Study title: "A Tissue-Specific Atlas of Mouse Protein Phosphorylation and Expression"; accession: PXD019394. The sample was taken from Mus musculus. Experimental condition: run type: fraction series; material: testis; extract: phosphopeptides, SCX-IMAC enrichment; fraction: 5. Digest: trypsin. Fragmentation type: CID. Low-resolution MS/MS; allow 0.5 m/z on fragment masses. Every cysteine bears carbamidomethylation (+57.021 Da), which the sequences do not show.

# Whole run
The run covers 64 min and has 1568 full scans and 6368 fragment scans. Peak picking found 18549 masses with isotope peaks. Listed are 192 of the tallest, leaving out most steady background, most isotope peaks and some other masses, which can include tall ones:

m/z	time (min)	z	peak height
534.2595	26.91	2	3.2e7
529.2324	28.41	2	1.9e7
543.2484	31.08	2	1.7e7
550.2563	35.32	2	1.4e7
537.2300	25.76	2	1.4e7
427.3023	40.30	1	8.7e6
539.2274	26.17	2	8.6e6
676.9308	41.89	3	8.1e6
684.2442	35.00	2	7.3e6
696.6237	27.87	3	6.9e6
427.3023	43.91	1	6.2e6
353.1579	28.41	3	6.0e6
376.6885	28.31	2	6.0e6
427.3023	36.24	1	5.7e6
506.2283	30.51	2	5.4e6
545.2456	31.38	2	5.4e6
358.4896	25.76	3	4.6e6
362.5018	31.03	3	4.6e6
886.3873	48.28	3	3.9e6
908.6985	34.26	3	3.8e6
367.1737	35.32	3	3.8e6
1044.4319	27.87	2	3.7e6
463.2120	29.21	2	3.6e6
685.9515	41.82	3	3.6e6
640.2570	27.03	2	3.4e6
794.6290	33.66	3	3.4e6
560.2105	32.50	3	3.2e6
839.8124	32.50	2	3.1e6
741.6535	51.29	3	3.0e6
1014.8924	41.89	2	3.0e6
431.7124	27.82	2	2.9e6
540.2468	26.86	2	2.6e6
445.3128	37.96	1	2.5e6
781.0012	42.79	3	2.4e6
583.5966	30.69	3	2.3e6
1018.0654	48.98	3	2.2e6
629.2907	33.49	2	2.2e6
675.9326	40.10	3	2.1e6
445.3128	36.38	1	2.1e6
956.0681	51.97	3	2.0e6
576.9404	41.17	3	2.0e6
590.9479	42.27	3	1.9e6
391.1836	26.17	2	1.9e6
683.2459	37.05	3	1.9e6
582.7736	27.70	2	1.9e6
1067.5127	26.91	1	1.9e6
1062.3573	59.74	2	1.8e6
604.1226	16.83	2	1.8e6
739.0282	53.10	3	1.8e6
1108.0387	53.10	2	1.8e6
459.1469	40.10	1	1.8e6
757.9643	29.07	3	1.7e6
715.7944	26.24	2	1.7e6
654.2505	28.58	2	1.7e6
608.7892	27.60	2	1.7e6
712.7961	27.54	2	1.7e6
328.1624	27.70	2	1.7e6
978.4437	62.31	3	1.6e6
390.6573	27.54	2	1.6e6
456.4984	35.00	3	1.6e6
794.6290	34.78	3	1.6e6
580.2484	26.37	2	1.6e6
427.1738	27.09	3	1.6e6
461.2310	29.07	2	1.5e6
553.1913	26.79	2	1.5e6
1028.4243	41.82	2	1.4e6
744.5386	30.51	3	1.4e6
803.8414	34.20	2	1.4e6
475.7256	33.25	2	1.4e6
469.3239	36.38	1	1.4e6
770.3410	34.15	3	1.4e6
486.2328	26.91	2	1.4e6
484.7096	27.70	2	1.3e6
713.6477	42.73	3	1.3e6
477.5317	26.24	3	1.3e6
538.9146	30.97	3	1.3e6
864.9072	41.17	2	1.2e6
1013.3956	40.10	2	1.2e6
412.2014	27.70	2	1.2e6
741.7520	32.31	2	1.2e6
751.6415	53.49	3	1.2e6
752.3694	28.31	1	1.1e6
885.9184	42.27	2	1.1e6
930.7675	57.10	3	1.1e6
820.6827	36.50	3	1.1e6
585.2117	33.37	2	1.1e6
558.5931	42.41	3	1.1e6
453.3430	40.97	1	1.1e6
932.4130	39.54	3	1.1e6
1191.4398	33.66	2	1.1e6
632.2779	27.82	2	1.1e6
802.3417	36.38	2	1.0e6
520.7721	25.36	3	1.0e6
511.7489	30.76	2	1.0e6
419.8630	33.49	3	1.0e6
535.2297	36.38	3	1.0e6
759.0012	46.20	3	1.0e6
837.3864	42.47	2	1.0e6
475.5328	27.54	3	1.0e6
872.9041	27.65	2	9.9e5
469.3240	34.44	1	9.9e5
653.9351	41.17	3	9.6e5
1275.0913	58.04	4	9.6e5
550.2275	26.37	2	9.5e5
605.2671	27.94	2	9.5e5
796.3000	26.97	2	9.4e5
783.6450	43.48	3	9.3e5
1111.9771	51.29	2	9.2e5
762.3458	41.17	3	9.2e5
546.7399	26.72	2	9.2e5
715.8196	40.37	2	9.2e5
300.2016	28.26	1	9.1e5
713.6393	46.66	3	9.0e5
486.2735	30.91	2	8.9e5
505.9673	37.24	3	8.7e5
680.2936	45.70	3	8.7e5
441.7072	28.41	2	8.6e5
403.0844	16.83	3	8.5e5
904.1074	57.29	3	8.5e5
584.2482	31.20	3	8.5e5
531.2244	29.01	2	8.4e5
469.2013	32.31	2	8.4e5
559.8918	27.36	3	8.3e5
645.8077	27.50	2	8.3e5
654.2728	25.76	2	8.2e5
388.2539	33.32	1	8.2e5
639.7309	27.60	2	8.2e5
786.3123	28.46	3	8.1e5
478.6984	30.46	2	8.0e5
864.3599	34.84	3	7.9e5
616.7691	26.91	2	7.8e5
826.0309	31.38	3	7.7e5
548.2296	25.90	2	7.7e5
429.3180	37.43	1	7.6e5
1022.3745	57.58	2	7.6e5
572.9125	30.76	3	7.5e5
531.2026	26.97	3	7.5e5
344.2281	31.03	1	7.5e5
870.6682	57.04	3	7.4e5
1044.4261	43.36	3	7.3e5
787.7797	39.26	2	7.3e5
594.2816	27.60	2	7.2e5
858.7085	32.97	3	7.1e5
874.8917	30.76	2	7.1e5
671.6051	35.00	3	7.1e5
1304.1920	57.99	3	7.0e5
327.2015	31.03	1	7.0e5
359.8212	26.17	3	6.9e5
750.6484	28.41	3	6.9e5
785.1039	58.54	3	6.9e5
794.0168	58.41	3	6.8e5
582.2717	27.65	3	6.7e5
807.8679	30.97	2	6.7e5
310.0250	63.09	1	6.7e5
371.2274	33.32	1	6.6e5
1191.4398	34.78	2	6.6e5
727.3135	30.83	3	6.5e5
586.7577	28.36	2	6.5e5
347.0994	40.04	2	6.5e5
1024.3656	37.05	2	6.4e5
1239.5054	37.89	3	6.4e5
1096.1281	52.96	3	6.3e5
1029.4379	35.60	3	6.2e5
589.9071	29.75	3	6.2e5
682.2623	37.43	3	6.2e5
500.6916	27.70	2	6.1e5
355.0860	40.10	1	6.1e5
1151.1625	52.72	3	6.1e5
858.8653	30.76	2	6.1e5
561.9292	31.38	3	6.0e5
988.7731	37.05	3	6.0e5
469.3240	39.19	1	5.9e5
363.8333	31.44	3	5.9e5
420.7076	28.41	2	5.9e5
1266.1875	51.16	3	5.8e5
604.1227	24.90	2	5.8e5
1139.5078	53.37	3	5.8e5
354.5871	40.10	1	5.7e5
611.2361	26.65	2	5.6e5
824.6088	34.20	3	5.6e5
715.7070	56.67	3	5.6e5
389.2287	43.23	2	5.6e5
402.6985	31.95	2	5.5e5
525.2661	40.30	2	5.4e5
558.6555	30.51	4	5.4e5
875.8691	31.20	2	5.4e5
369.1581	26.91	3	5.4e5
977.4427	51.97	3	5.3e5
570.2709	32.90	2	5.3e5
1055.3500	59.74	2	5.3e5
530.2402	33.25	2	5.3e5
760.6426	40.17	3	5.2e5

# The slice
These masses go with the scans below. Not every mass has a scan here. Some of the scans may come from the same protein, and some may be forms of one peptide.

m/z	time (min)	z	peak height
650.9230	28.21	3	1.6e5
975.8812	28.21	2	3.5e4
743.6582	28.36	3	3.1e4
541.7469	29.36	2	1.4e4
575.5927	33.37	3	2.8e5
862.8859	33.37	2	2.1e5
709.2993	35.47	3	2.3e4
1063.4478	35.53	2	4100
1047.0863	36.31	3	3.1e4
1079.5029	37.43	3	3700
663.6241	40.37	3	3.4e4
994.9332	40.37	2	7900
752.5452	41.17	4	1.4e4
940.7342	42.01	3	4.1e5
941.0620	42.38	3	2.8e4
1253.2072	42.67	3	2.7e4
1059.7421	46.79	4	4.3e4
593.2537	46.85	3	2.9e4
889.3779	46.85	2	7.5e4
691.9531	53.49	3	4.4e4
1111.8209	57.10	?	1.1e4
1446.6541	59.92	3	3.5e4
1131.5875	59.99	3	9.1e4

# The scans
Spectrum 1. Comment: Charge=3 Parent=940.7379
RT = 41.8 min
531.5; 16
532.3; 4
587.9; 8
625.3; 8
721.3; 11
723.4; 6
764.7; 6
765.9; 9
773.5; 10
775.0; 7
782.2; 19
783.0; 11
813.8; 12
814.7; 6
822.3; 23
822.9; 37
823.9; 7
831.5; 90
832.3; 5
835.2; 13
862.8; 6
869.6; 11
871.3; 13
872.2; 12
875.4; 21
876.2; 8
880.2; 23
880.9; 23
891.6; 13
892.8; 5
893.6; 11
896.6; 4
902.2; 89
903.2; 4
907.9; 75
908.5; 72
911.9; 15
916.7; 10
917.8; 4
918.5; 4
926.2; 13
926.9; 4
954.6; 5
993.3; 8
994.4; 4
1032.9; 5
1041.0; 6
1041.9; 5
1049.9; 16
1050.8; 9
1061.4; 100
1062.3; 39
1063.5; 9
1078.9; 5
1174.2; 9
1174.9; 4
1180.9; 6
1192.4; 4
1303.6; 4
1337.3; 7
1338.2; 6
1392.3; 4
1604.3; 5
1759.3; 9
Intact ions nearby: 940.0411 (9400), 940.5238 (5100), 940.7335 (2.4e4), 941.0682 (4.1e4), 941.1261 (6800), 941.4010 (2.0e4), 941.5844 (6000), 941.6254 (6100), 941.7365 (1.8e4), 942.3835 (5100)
Matches: {"GGNNRGSPGALS[Phospho]S[Phospho]DSELPENPYSQVK": "long shot, 35%", "GGNNRGSPGALS[Phospho]SDS[Phospho]ELPENPYSQVK": "long shot, 30%", "GGNNRGSPGALSS[Phospho]DS[Phospho]ELPENPYSQVK": "long shot, 20%"}
The peaks do not settle the modification site.
From: Cingulin (Cgn, P59242)
Ions assigned, taking the likeliest candidate: y6 (721.3) | y7 (835.2) | y9 (1061.4) | y9++ (531.5) | y10++ (587.9) | y11 (1303.6) | b19++ (993.3) | b25++ (1337.3) | b7-H2O (625.3) | b16-H3PO4++ (775.0) | b17-H3PO4++ (831.5) | b21-H3PO4++ (1049.9) | b23-H3PO4++ (1174.9) | b17-H2O++ or y15-H3PO4++ (871.3) | b17++ or b18-H3PO4++ (880.2) | prec-H3PO4+++ (907.9) | y9 M+1 (1062.3)

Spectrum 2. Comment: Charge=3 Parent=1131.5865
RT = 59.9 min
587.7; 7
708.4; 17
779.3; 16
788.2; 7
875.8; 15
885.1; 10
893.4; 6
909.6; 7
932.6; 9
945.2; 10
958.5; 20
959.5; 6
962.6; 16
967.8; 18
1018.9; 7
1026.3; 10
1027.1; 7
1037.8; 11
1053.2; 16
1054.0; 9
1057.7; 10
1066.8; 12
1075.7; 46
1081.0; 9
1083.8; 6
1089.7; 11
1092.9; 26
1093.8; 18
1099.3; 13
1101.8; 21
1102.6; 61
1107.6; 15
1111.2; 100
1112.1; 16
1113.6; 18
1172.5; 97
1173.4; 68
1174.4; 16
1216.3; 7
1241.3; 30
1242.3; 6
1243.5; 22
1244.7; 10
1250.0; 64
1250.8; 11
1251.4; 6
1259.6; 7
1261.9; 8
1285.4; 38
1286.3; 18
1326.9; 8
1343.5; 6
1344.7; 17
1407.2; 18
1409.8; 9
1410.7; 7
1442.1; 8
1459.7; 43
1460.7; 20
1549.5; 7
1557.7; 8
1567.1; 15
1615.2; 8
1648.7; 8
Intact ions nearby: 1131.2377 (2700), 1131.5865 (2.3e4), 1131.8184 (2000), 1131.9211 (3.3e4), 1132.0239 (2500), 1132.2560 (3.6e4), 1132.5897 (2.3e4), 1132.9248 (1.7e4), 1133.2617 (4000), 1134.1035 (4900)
Matches: {"S[Phospho]TSLLELAPKPTSSINTIDTAPLSSVDSLINK": "toss-up, 55%", "STS[Phospho]LLELAPKPTSSINTIDTAPLSSVDSLINK": "long shot, 25%", "ST[Phospho]SLLELAPKPTSSINTIDTAPLSSVDSLINK": "long shot, 10%"}
The peaks do not settle the modification site.
From: Cingulin (Cgn, P59242)
Ions assigned, taking the likeliest candidate: y7 (788.2) | y9 (962.6) | y11 (1172.5) | y12 (1243.5) | y13 (1344.7) | y14 (1459.7) | y20++ (1037.8) | y24++ (1250.0) | y25++ (1285.4) | b18++ (967.8) | b21++ (1111.2) | b23++ (1216.3) | b24++ (1259.6) | b30++ (1567.1) | b18-H2O++ (958.5) | b20-H3PO4++ (1026.3) | b30-H2O++ (1557.7) | b20++ or y10 (1075.7) | prec-H3PO4+++ (1099.3) | y11 M+1 (1173.4) | y12 M+1 (1244.7) | y14 M+1 (1460.7)

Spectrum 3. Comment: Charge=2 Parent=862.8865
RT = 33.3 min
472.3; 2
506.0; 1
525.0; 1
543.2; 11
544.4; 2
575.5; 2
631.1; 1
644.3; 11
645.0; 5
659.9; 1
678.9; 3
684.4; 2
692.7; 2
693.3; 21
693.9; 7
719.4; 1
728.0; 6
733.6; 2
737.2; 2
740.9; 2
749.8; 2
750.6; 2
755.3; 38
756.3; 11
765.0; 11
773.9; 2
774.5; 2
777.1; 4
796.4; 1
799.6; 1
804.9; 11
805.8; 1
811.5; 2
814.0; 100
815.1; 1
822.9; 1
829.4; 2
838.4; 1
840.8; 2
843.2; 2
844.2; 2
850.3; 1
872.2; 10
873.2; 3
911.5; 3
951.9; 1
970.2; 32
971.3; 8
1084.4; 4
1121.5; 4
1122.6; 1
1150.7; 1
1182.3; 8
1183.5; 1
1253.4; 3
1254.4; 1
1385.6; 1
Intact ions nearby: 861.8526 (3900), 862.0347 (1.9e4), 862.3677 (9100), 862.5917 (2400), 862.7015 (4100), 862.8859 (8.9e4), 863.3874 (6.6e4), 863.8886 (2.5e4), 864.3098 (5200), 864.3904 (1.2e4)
Matches: {"TAS[Phospho]PS[Phospho]PLRPDAPVEK": "near certain, 98%"}
From: Chromodomain-helicase-DNA-binding protein 8 (Chd8, Q09XV5)
Ions assigned: y4 (472.3) | y5 (543.2) | y7 (755.3) | y8 (911.5) | y10 (1121.5) | y12++ (693.3) | b8 (970.2) | b10 (1182.3) | b11 (1253.4) | y12-H3PO4++ (644.3) | y12-H2O++ (684.4) | y13-H3PO4++ (728.0) | b5-H3PO4 (506.0) | b8-H3PO4 (872.2) | b10-H3PO4 (1084.4) | prec-H3PO4++ (814.0) | y5 M+1 (544.4) | y7 M+1 (756.3) | b8-H3PO4 M+1 (873.2) | b8 M+1 (971.3) | y10 M+1 (1122.6) | b10 M+1 (1183.5) | b11 M+1 (1254.4)

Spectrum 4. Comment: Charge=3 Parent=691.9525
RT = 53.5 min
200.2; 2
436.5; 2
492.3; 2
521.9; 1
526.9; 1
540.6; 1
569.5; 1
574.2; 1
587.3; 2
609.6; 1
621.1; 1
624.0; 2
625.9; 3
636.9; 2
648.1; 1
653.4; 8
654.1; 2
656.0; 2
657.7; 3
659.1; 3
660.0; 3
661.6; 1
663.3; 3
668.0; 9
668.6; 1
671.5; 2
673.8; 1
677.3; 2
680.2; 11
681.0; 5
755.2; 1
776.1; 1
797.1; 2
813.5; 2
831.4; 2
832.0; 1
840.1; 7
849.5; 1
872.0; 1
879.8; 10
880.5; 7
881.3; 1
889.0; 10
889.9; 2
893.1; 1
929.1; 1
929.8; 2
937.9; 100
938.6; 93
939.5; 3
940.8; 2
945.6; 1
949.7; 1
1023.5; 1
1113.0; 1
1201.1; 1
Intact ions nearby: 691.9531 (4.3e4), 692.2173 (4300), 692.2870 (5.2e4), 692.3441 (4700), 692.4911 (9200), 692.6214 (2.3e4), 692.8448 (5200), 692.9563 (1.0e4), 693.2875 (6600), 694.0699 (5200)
Matches: {"AQPSS[Phospho]S[Phospho]EDELDSVFFKK": "toss-up, 40%", "AQPS[Phospho]SS[Phospho]EDELDSVFFKK": "long shot, 20%", "AQPS[Phospho]S[Phospho]SEDELDSVFFKK": "long shot, 15%", "AQPSS[Phospho]SEDELDS[Phospho]VFFKK": "long shot, 10%"}
The peaks do not settle the modification site.
From: Rho GTPase-activating protein 21 (Arhgap21, Q6DFV3)
Ions assigned, taking the likeliest candidate: y15++ (937.9) | y15+++ (625.9) | y13-H3PO4++ (797.1) | y14-H2O++ (880.5) | y15-H3PO4++ (889.0)

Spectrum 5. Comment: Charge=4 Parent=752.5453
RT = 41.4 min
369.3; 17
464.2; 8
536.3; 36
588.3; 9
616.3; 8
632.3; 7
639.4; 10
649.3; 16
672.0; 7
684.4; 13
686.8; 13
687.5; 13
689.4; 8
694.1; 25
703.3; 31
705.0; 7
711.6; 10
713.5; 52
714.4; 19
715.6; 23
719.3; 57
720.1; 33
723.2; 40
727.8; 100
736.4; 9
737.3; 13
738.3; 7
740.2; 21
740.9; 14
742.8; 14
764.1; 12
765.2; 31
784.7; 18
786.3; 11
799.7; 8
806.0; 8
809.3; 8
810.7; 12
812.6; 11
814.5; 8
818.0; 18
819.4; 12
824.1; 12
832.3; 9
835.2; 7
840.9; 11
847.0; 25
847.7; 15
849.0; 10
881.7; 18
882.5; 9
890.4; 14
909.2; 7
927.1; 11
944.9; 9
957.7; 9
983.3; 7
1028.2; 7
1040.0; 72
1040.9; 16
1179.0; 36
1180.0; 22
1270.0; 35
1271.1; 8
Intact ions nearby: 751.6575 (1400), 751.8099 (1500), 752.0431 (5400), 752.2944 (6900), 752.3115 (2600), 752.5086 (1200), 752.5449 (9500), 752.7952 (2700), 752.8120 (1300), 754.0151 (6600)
Matches: {"WSDSSKQDDS[Phospho]PSGASYGQDYDLS[Phospho]PPR as its M+2 isotope": "toss-up, 50%", "WS[Phospho]DSSKQDDSPSGASYGQDYDLS[Phospho]PPR as its M+2 isotope": "long shot, 10%", "WSDS[Phospho]SKQDDSPSGASYGQDYDLS[Phospho]PPR as its M+2 isotope": "long shot, 10%", "WSDSS[Phospho]KQDDSPSGASYGQDYDLS[Phospho]PPR as its M+2 isotope": "long shot, 10%"}
The peaks do not settle the modification site.
From: Cyclin-dependent kinase 12 (Cdk12, Q14AX6), if the peptide is right
Ions assigned, taking the likeliest candidate: y3 (369.3) | y4 (536.3) | y5 (649.3) | y7++ (464.2) | y15++ (847.0) | b7 (819.4) | b14++ (765.2) | b19++ (1040.0) | b21++ (1179.0) | y5-NH3 (632.3) | b16-H3PO4++ (840.9) | b23-H3PO4++ (1270.0) | prec-H3PO4++++ (727.8)

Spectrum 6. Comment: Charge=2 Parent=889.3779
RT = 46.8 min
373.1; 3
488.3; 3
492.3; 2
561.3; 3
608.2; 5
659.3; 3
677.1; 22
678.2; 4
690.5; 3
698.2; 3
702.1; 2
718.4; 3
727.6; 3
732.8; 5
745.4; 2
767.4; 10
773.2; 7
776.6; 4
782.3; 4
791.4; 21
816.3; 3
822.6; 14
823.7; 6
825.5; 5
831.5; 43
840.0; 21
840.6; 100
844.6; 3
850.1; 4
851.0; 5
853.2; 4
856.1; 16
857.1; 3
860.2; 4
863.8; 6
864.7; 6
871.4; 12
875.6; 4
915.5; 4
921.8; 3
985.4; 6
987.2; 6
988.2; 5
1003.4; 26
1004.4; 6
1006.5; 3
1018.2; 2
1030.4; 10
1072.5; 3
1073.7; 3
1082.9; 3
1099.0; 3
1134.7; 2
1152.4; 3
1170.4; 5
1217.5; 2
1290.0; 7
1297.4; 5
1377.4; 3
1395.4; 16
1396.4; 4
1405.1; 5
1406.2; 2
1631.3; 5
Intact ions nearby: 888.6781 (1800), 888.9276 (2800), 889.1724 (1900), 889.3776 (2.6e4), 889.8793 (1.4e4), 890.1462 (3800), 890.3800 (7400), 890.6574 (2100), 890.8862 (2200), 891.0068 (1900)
Matches: {"KSS[Phospho]PQS[Phospho]PDTAMDLLK": "very likely, 95%"}
From: High mobility group protein 2-like 1 (Hmgxb4, Q80Y32)
Ions assigned: y3 (373.1) | y4 (488.3) | y7 (791.4) | y9 (1003.4) | y10 (1170.4) | y12 (1395.4) | y12++ (698.2) | b5 (608.2) | b8 (987.2) | y9-H2O (985.4) | y10-H3PO4 (1072.5) | y10-H2O (1152.4) | y12-H3PO4 (1297.4) | y13-H3PO4++ (732.8) | b6-H3PO4 (677.1) | b14-H3PO4++ (767.4) | prec-H3PO4++ (840.6) | b6-H3PO4 M+1 (678.2) | b8 M+1 (988.2) | y9 M+1 (1004.4) | y12 M+1 (1396.4)

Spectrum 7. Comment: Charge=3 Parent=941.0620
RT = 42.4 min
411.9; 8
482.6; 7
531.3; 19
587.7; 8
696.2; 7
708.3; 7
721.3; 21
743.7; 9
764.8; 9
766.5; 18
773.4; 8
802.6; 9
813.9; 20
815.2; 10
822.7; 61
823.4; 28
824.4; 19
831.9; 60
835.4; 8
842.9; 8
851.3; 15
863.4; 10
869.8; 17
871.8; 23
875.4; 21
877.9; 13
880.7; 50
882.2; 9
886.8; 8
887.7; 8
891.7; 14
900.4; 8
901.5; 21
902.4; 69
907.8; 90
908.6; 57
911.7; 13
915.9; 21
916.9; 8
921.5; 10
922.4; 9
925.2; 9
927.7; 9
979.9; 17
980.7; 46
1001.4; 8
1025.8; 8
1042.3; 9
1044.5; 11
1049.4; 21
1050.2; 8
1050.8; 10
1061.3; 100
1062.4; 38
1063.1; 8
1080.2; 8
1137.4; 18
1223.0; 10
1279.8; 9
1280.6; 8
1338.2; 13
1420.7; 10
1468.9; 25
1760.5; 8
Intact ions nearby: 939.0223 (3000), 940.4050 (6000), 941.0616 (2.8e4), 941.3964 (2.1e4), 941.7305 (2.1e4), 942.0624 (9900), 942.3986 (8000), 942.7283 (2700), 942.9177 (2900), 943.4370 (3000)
Matches: {"GGNN[Deamidated]RGS[Phospho]PGALS[Phospho]SDSELPENPYSQVK": "toss-up, 40%", "GGN[Deamidated]NRGS[Phospho]PGALS[Phospho]SDSELPENPYSQVK": "toss-up, 40%"}
From: Cingulin (Cgn, P59242), if the peptide is right
Ions assigned, taking the likeliest candidate: y6 (721.3) | y7 (835.4) | y9 (1061.3) | y9++ (531.3) | y10++ (587.7) | y18++ (1001.4) | y19++ (1049.4) | b17 (1760.5) | b25++ (1338.2) | y16-H3PO4++ (887.7) | b10-H3PO4 (851.3) | b16-H2O++ (815.2) | b17-H3PO4++ (831.9) | b17++ or y15++ (880.7) | y9-NH3 or b11-H2O (1044.5) | b20++ or b21-H3PO4++ (1050.8)

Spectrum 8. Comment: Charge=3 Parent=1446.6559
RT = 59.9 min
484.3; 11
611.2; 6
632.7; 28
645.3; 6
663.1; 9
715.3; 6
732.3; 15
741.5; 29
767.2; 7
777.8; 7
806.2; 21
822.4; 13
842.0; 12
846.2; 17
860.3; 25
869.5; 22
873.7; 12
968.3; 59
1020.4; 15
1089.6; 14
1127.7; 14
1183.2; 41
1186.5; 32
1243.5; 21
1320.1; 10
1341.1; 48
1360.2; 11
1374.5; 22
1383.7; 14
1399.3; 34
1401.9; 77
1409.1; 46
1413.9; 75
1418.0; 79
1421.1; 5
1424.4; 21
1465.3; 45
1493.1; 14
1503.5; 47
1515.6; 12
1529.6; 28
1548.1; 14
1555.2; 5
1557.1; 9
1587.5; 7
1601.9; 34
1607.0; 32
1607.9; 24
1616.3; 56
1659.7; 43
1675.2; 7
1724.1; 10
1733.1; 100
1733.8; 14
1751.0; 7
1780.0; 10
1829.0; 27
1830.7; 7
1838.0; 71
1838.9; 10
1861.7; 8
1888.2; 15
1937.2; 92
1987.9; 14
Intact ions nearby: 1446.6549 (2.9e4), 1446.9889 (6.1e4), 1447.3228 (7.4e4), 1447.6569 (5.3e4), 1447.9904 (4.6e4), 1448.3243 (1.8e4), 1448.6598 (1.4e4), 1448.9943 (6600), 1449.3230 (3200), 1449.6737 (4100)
Matches: {"TSEFPTPLFSGPLEPVACGSVISEGSPLTEQEESS[Phospho]PSHDR": "toss-up, 45%", "TSEFPTPLFSGPLEPVACGSVISEGS[Phospho]PLTEQEESSPSHDR": "long shot, 20%", "TSEFPTPLFSGPLEPVACGSVISEGSPLTEQEES[Phospho]SPSHDR": "long shot, 10%", "TSEFPTPLFSGPLEPVACGSVISEGSPLTEQEESSPS[Phospho]HDR": "long shot, 5%"}
The peaks do not settle the modification site.
From: SRSF protein kinase 2 (Srpk2, O54781), if the peptide is right
Ions assigned, taking the likeliest candidate: y5 (611.2) | y12++ (741.5) | y14++ (846.2) | y24++ (1320.1) | y26++ (1418.0) | y29++ (1587.5) | y30++ (1616.3) | y31++ (1659.7) | y32++ (1733.1) | y36++ (1937.2) | y37+++ (1341.1) | b6 (663.1) | b8 (873.7) | b9 (1020.4) | b13 (1374.5) | b19 (1987.9) | y7-H3PO4 (767.2) | y12-H3PO4 (1383.7) | y16-H3PO4++ (869.5) | b6-H2O (645.3) | b10-H2O (1089.6) | a7 or y12-H2O++ (732.3) | prec-H3PO4+++ (1413.9)

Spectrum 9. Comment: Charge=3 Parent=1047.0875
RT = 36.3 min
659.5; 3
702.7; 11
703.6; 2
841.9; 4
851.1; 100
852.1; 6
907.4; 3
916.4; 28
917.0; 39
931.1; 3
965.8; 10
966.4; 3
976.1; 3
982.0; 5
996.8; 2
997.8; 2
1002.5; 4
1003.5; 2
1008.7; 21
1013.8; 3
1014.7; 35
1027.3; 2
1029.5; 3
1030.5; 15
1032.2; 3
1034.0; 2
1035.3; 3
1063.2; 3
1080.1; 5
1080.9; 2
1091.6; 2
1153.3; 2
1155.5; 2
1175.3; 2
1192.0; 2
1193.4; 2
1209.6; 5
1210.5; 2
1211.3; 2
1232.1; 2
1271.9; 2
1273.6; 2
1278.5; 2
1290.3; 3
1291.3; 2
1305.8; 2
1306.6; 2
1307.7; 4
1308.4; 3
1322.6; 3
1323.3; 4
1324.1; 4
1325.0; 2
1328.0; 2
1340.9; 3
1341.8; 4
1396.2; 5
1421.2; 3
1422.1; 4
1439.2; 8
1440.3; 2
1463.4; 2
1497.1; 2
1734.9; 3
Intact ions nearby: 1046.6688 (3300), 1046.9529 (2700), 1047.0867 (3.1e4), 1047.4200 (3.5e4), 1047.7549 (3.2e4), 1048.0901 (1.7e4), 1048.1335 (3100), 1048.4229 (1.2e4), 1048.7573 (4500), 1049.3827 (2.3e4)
Matches: {"NTS[Phospho]SDNS[Phospho]DVEVMPAQSPREDEESSIQK": "long shot, 25%", "NTSS[Phospho]DNS[Phospho]DVEVMPAQSPREDEESSIQK": "long shot, 25%", "NTS[Phospho]S[Phospho]DNSDVEVMPAQSPREDEESSIQK": "long shot, 15%", "NT[Phospho]SSDNS[Phospho]DVEVMPAQSPREDEESSIQK": "long shot, 10%"}
The peaks do not settle the modification site.
From: Chromodomain-helicase-DNA-binding protein 8 (Chd8, Q09XV5), if the peptide is right
Ions assigned, taking the likeliest candidate: y11++ (659.5) | y12++ (702.7) | y15++ (851.1) | y16++ (916.4) | y17++ (965.8) | y18++ (1030.5) | b12 (1439.2) | b26++ (1497.1) | b9-NH3 (1063.2) | b11-H2O (1290.3) | prec-H3PO4+++ (1014.7) | b11-H2O M+1 (1291.3) | b12 M+1 (1440.3)

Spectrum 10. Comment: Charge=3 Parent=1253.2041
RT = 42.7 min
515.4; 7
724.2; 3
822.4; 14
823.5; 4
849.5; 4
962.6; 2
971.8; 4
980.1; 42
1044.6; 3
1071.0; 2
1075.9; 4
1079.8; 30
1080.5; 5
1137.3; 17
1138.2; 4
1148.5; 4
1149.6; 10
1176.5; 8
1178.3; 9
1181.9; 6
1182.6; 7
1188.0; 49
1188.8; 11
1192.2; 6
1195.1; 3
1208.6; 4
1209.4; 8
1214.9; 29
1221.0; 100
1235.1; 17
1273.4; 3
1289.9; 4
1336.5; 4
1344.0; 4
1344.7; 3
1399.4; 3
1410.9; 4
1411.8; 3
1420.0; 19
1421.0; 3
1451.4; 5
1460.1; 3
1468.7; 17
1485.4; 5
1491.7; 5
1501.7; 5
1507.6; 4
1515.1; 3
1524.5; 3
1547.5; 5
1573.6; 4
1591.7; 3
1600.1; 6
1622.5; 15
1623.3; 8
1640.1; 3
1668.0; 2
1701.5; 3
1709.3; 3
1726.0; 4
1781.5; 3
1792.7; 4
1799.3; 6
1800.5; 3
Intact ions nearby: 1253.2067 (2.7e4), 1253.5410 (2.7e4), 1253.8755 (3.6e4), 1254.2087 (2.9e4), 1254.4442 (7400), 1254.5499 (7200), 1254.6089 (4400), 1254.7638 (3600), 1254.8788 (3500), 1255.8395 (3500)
Matches: {"KS[Phospho]PSS[Phospho]ES[Phospho]EAENVDAQPQSTVRPEEIPPIPENR": "long shot, 35%", "KS[Phospho]PS[Phospho]SES[Phospho]EAENVDAQPQSTVRPEEIPPIPENR": "long shot, 35%", "KS[Phospho]PS[Phospho]S[Phospho]ESEAENVDAQPQSTVRPEEIPPIPENR": "long shot, 15%"}
The peaks do not settle the modification site.
From: Peptidyl-prolyl cis-trans isomerase G (Ppig, A2AR02), if the peptide is right
Ions assigned, taking the likeliest candidate: y7 (822.4) | y17++ (980.1) | y19++ (1079.8) | y20++ (1137.3) | y26++ (1491.7) | b12 (1485.4) | b25++ (1468.7) | b28++ (1622.5) | y10-NH3 (1176.5) | b15-H3PO4 (1701.5) | b25-H3PO4++ (1420.0) | prec-H3PO4+++ (1221.0) | y7 M+1 (823.5)

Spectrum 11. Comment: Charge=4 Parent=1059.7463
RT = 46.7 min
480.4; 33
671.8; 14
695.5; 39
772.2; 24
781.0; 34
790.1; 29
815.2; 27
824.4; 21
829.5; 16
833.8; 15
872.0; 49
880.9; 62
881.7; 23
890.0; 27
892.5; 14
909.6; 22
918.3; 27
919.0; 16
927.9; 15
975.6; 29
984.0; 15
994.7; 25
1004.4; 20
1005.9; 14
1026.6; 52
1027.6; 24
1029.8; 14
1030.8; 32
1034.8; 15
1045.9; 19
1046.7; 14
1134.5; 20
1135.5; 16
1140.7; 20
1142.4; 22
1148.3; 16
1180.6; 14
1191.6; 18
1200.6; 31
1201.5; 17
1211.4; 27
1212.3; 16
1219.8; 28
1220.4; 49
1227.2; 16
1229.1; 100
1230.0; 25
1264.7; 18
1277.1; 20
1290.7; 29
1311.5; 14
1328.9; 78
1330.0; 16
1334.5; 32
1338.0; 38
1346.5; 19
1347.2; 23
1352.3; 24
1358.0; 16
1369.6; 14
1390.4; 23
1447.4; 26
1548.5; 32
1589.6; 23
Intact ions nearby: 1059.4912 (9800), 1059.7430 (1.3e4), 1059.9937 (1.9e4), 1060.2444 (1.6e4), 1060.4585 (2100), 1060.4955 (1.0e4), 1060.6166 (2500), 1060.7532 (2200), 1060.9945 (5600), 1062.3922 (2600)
Matches: {"VTPLQSPIDKPSDSLSIGNGDNSQQISNSDT[Phospho]PS[Phospho]PPPGLSK as its M+1 isotope": "long shot, 25%", "VTPLQS[Phospho]PIDKPSDSLSIGNGDNSQQISNSDTPS[Phospho]PPPGLSK as its M+1 isotope": "long shot, 15%", "VTPLQSPIDKPSDSLSIGNGDNSQQISNS[Phospho]DTPS[Phospho]PPPGLSK as its M+1 isotope": "long shot, 10%", "VTPLQSPIDKPSDSLSIGN[Deamidated]GDNSQQISNSDT[Phospho]PS[Phospho]PPPGLSK": "long shot, 5%"}
From: Isoform 2 of CCR4-NOT transcription complex subunit 4 (Cnot4, Q8BT14-2), if the peptide is right
Ions assigned, taking the likeliest candidate: y7 (695.5) | y9++ (480.4) | y10 (1140.7) | y12++ (671.8) | y22++ (1200.6) | y23++ (1229.1) | y25++ (1328.9) | b15++ (790.1) | b17++ (890.0) | b19++ (975.6) | b20++ (1004.4) | b27++ (1390.4) | b28++ (1447.4) | b30++ (1548.5)

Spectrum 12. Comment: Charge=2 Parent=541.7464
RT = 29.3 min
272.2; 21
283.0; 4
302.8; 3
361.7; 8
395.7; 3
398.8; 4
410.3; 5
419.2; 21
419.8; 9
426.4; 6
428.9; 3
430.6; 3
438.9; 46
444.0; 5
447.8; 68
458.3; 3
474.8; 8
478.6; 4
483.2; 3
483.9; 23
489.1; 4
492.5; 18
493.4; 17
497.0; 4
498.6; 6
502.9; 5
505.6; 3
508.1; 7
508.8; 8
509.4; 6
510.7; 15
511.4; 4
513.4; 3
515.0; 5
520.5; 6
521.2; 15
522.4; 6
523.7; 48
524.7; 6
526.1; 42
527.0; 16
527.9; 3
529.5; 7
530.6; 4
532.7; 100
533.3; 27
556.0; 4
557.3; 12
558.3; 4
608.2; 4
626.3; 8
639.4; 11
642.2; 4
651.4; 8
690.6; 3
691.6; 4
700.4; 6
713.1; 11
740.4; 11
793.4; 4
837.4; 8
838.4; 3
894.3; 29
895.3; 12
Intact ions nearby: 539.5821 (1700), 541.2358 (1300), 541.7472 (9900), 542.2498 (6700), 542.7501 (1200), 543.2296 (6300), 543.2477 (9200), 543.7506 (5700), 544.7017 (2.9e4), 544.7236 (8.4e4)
Matches: {"STGPTLSS[Phospho]PR": "very likely, 85%", "STGPTLS[Phospho]SPR": "long shot, 10%"}
The peaks do not settle the modification site.
From: E3 ubiquitin-protein ligase UHRF1 (Uhrf1, Q8VDF2)
Ions assigned, taking the likeliest candidate: y2 (272.2) | y4 (526.1) | y5 (639.4) | y6 (740.4) | y7 (837.4) | y7++ (419.2) | y8 (894.3) | y8++ (447.8) | b6 (557.3) | y4-H2O (508.1) | y6-H3PO4 (642.2) | b7-H2O (626.3) | b8-H2O (793.4) | y3 or y8-H2O++ (438.9) | prec-H2O++ (532.7) | y4 M+1 (527.0) | b6 M+1 (558.3) | y7 M+1 (838.4) | y8 M+1 (895.3)

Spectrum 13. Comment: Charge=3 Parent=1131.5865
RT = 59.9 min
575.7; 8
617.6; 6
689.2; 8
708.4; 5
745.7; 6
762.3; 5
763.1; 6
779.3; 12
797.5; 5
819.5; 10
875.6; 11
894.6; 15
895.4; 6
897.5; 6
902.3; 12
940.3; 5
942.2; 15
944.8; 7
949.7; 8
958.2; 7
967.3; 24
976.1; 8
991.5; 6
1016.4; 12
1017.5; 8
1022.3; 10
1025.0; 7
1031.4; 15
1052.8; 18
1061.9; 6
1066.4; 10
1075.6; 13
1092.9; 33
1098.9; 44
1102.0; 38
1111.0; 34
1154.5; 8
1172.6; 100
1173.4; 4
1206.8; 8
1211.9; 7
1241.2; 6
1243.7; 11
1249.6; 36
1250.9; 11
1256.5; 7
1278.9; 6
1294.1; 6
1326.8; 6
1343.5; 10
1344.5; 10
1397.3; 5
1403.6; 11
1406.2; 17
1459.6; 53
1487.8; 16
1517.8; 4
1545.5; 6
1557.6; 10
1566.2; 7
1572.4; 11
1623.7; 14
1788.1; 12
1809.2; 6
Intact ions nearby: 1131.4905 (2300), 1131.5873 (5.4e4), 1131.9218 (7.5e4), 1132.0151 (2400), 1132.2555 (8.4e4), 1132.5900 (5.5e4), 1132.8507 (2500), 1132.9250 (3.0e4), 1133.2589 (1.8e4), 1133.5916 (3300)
Matches: {"S[Phospho]TSLLELAPKPTSSINTIDTAPLSSVDSLINK": "toss-up, 55%", "STS[Phospho]LLELAPKPTSSINTIDTAPLSSVDSLINK": "long shot, 25%", "ST[Phospho]SLLELAPKPTSSINTIDTAPLSSVDSLINK": "long shot, 10%"}
The peaks do not settle the modification site.
From: Cingulin (Cgn, P59242)
Ions assigned, taking the likeliest candidate: y6 (689.2) | y8 (875.6) | y11 (1172.6) | y12 (1243.7) | y13 (1344.5) | y14 (1459.6) | y17 (1788.1) | y24++ (1249.6) | y27++ (1406.2) | b18++ (967.3) | b19++ (1025.0) | b31++ (1623.7) | y13-H2O (1326.8) | y18-H2O++ (942.2) | y27-H2O++ (1397.3) | b8-H3PO4 (797.5) | b19-H3PO4++ (976.1) | b20-H2O++ (1066.4) | b21-H3PO4++ (1061.9) | b21-H2O++ (1102.0) | b25-H2O++ (1294.1) | b30-H3PO4++ (1517.8) | y17++ or b9-H3PO4 (894.6) | b19-H2O++ or b19-NH3++ (1016.4) | y10 or b20++ (1075.6) | b21++ or b22-H3PO4++ (1111.0) | prec-H3PO4+++ (1098.9) | y11 M+1 (1173.4)

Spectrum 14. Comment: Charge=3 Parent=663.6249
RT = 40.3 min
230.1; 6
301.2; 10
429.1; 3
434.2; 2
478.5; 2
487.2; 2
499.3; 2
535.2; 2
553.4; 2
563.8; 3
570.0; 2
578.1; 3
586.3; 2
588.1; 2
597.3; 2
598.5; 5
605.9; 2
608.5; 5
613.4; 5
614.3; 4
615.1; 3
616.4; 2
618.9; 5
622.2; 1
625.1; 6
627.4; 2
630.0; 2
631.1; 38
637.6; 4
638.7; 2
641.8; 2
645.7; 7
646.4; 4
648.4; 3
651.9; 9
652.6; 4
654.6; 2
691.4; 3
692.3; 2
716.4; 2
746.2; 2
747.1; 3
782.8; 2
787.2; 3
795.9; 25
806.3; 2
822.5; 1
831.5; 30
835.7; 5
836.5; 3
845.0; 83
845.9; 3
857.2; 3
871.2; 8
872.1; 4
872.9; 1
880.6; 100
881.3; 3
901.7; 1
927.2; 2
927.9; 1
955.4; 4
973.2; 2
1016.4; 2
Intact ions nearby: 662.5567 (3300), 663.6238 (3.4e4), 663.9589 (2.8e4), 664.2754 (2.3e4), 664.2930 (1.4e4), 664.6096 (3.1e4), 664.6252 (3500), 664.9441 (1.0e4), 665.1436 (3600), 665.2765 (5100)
Matches: {"TQAPPT[Phospho]PDKVQMT[Phospho]WTK": "near certain, 98%"}
From: Solute carrier family 12 member 7 (Slc12a7, Q9WVL3)
Ions assigned: y3 (434.2) | y13++ (845.0) | y14++ (880.6) | b3 (301.2) | y7-H2O (955.4) | y13-H3PO4++ (795.9) | y14-H3PO4++ (831.5) | prec-H3PO4+++ (631.1)

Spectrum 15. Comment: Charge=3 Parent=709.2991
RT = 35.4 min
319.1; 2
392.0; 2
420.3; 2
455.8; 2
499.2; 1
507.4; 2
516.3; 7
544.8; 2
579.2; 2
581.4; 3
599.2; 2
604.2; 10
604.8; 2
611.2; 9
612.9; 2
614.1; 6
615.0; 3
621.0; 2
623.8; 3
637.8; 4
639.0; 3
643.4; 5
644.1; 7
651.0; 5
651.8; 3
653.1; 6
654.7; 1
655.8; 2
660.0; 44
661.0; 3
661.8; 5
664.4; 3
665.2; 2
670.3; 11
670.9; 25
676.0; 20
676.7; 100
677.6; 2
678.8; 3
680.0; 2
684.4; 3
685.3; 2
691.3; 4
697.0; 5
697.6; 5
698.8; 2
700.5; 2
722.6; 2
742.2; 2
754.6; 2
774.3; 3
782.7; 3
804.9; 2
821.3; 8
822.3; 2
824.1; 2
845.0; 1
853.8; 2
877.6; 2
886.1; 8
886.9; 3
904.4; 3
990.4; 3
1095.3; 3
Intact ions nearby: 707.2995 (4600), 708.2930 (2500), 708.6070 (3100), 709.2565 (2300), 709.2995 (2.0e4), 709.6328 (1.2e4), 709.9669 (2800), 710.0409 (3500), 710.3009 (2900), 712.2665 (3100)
Matches: {"RGS[Phospho]VVYS[Phospho]EGPIDGQTTGDK": "very likely, 90%", "RGS[Phospho]VVY[Phospho]SEGPIDGQTTGDK": "long shot, 5%"}
The peaks do not settle the modification site.
From: Testis expressed gene 21 (Tex21, Q9R0U9)
Ions assigned, taking the likeliest candidate: y4 (420.3) | y8 (821.3) | y10++ (516.3) | y14++ (774.3) | b9 (1095.3) | b16++ (904.4) | b18++ (990.4) | b11-H3PO4++ (604.2) | b12-H3PO4++ (661.8) | b14-H3PO4++ (754.6) | prec-H3PO4+++ (676.7) | y8 M+1 (822.3)

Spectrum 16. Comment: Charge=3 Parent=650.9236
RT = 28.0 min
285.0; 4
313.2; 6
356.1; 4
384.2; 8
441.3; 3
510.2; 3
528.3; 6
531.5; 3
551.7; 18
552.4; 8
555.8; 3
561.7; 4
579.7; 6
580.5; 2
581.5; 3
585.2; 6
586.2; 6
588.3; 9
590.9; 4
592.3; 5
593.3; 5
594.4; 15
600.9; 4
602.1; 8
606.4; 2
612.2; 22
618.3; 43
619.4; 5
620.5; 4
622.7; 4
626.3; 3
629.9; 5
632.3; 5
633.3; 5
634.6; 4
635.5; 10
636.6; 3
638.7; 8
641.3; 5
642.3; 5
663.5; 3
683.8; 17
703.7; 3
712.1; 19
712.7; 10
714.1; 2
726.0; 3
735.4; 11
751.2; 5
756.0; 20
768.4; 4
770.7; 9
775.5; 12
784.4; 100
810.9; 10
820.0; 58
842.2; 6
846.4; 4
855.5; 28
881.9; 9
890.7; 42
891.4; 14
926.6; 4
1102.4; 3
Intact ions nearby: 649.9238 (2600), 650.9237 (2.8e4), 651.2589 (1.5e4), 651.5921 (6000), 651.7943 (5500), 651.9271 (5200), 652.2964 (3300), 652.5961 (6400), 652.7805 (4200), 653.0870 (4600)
Matches: {"VAAAAGSGPS[Phospho]PPCS[Phospho]PGHDR": "near certain, 99%"}
From: Phosphatidylinositol 4-kinase type 2-alpha (Pi4k2a, Q2TBE6)
Ions assigned: y9 (1102.4) | y9++ (551.7) | y10++ (635.5) | y11++ (683.8) | y12++ (712.1) | y13++ (756.0) | y14++ (784.4) | y15++ (820.0) | y16++ (855.5) | y17++ (890.7) | y17+++ (594.4) | y18++ (926.6) | b4 (313.2) | b5 (384.2) | b6 (441.3) | b7 (528.3) | b8 (585.2) | b13++ (602.1) | y14-H3PO4++ (735.4) | y14-H2O++ (775.5) | y15-H3PO4++ (770.7) | y15-H2O++ (810.9) | y17-H2O++ (881.9) | prec-H3PO4+++ (618.3)

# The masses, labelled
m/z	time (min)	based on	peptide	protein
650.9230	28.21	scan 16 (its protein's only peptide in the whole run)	VAAAAGSGPS[Phospho]PPCS[Phospho]PGHDR	Pi4k2a (rests on one peptide)
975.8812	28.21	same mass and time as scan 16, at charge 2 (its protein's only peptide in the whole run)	VAAAAGSGPS[Phospho]PPCS[Phospho]PGHDR	Pi4k2a (rests on one peptide)
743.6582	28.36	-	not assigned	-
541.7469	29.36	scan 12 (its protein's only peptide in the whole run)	STGPTLSS[Phospho]PR (site uncertain)	Uhrf1 (rests on one peptide)
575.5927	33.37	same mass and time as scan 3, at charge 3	TAS[Phospho]PS[Phospho]PLRPDAPVEK	Chd8
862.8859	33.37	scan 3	TAS[Phospho]PS[Phospho]PLRPDAPVEK	Chd8
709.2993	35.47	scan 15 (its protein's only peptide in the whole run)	RGS[Phospho]VVYS[Phospho]EGPIDGQTTGDK (site uncertain)	Tex21 (rests on one peptide)
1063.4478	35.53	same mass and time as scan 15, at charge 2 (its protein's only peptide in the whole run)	RGS[Phospho]VVYS[Phospho]EGPIDGQTTGDK (site uncertain)	Tex21 (rests on one peptide)
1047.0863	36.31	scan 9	NTS[Phospho]SDNS[Phospho]DVEVMPAQSPREDEESSIQK (only a guess)	Chd8, if the peptide is right
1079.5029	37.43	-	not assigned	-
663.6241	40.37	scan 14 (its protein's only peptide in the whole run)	TQAPPT[Phospho]PDKVQMT[Phospho]WTK	Slc12a7 (rests on one peptide)
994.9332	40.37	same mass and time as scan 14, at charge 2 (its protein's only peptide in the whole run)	TQAPPT[Phospho]PDKVQMT[Phospho]WTK	Slc12a7 (rests on one peptide)
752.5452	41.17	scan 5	WSDSSKQDDS[Phospho]PSGASYGQDYDLS[Phospho]PPR as its M+2 isotope (uncertain)	Cdk12, if the peptide is right
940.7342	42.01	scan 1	GGNNRGSPGALS[Phospho]S[Phospho]DSELPENPYSQVK (site uncertain)	Cgn
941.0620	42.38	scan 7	GGNN[Deamidated]RGS[Phospho]PGALS[Phospho]SDSELPENPYSQVK (only a guess)	Cgn, if the peptide is right
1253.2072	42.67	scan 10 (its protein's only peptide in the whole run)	KS[Phospho]PSS[Phospho]ES[Phospho]EAENVDAQPQSTVRPEEIPPIPENR (only a guess)	Ppig, if the peptide is right (rests on one peptide)
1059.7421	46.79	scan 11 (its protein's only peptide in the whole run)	VTPLQSPIDKPSDSLSIGNGDNSQQISNSDT[Phospho]PS[Phospho]PPPGLSK as its M+1 isotope (only a guess)	Cnot4, if the peptide is right (rests on one peptide)
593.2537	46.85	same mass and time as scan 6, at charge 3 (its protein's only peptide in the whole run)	KSS[Phospho]PQS[Phospho]PDTAMDLLK	Hmgxb4 (rests on one peptide)
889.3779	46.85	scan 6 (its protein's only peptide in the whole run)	KSS[Phospho]PQS[Phospho]PDTAMDLLK	Hmgxb4 (rests on one peptide)
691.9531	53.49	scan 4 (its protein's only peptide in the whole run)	AQPSS[Phospho]S[Phospho]EDELDSVFFKK (site uncertain)	Arhgap21 (rests on one peptide)
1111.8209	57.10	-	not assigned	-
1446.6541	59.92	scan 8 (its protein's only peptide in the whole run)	TSEFPTPLFSGPLEPVACGSVISEGSPLTEQEESS[Phospho]PSHDR (only a guess)	Srpk2, if the peptide is right (rests on one peptide)
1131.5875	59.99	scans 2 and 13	S[Phospho]TSLLELAPKPTSSINTIDTAPLSSVDSLINK (site uncertain)	Cgn

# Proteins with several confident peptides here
- Scans 1, 2 and 13: 2 peptides of Cingulin (Cgn, P59242). These scans cover residues 78-103 and 147-178 of its 1191 residues. Scan 7 may belong here too.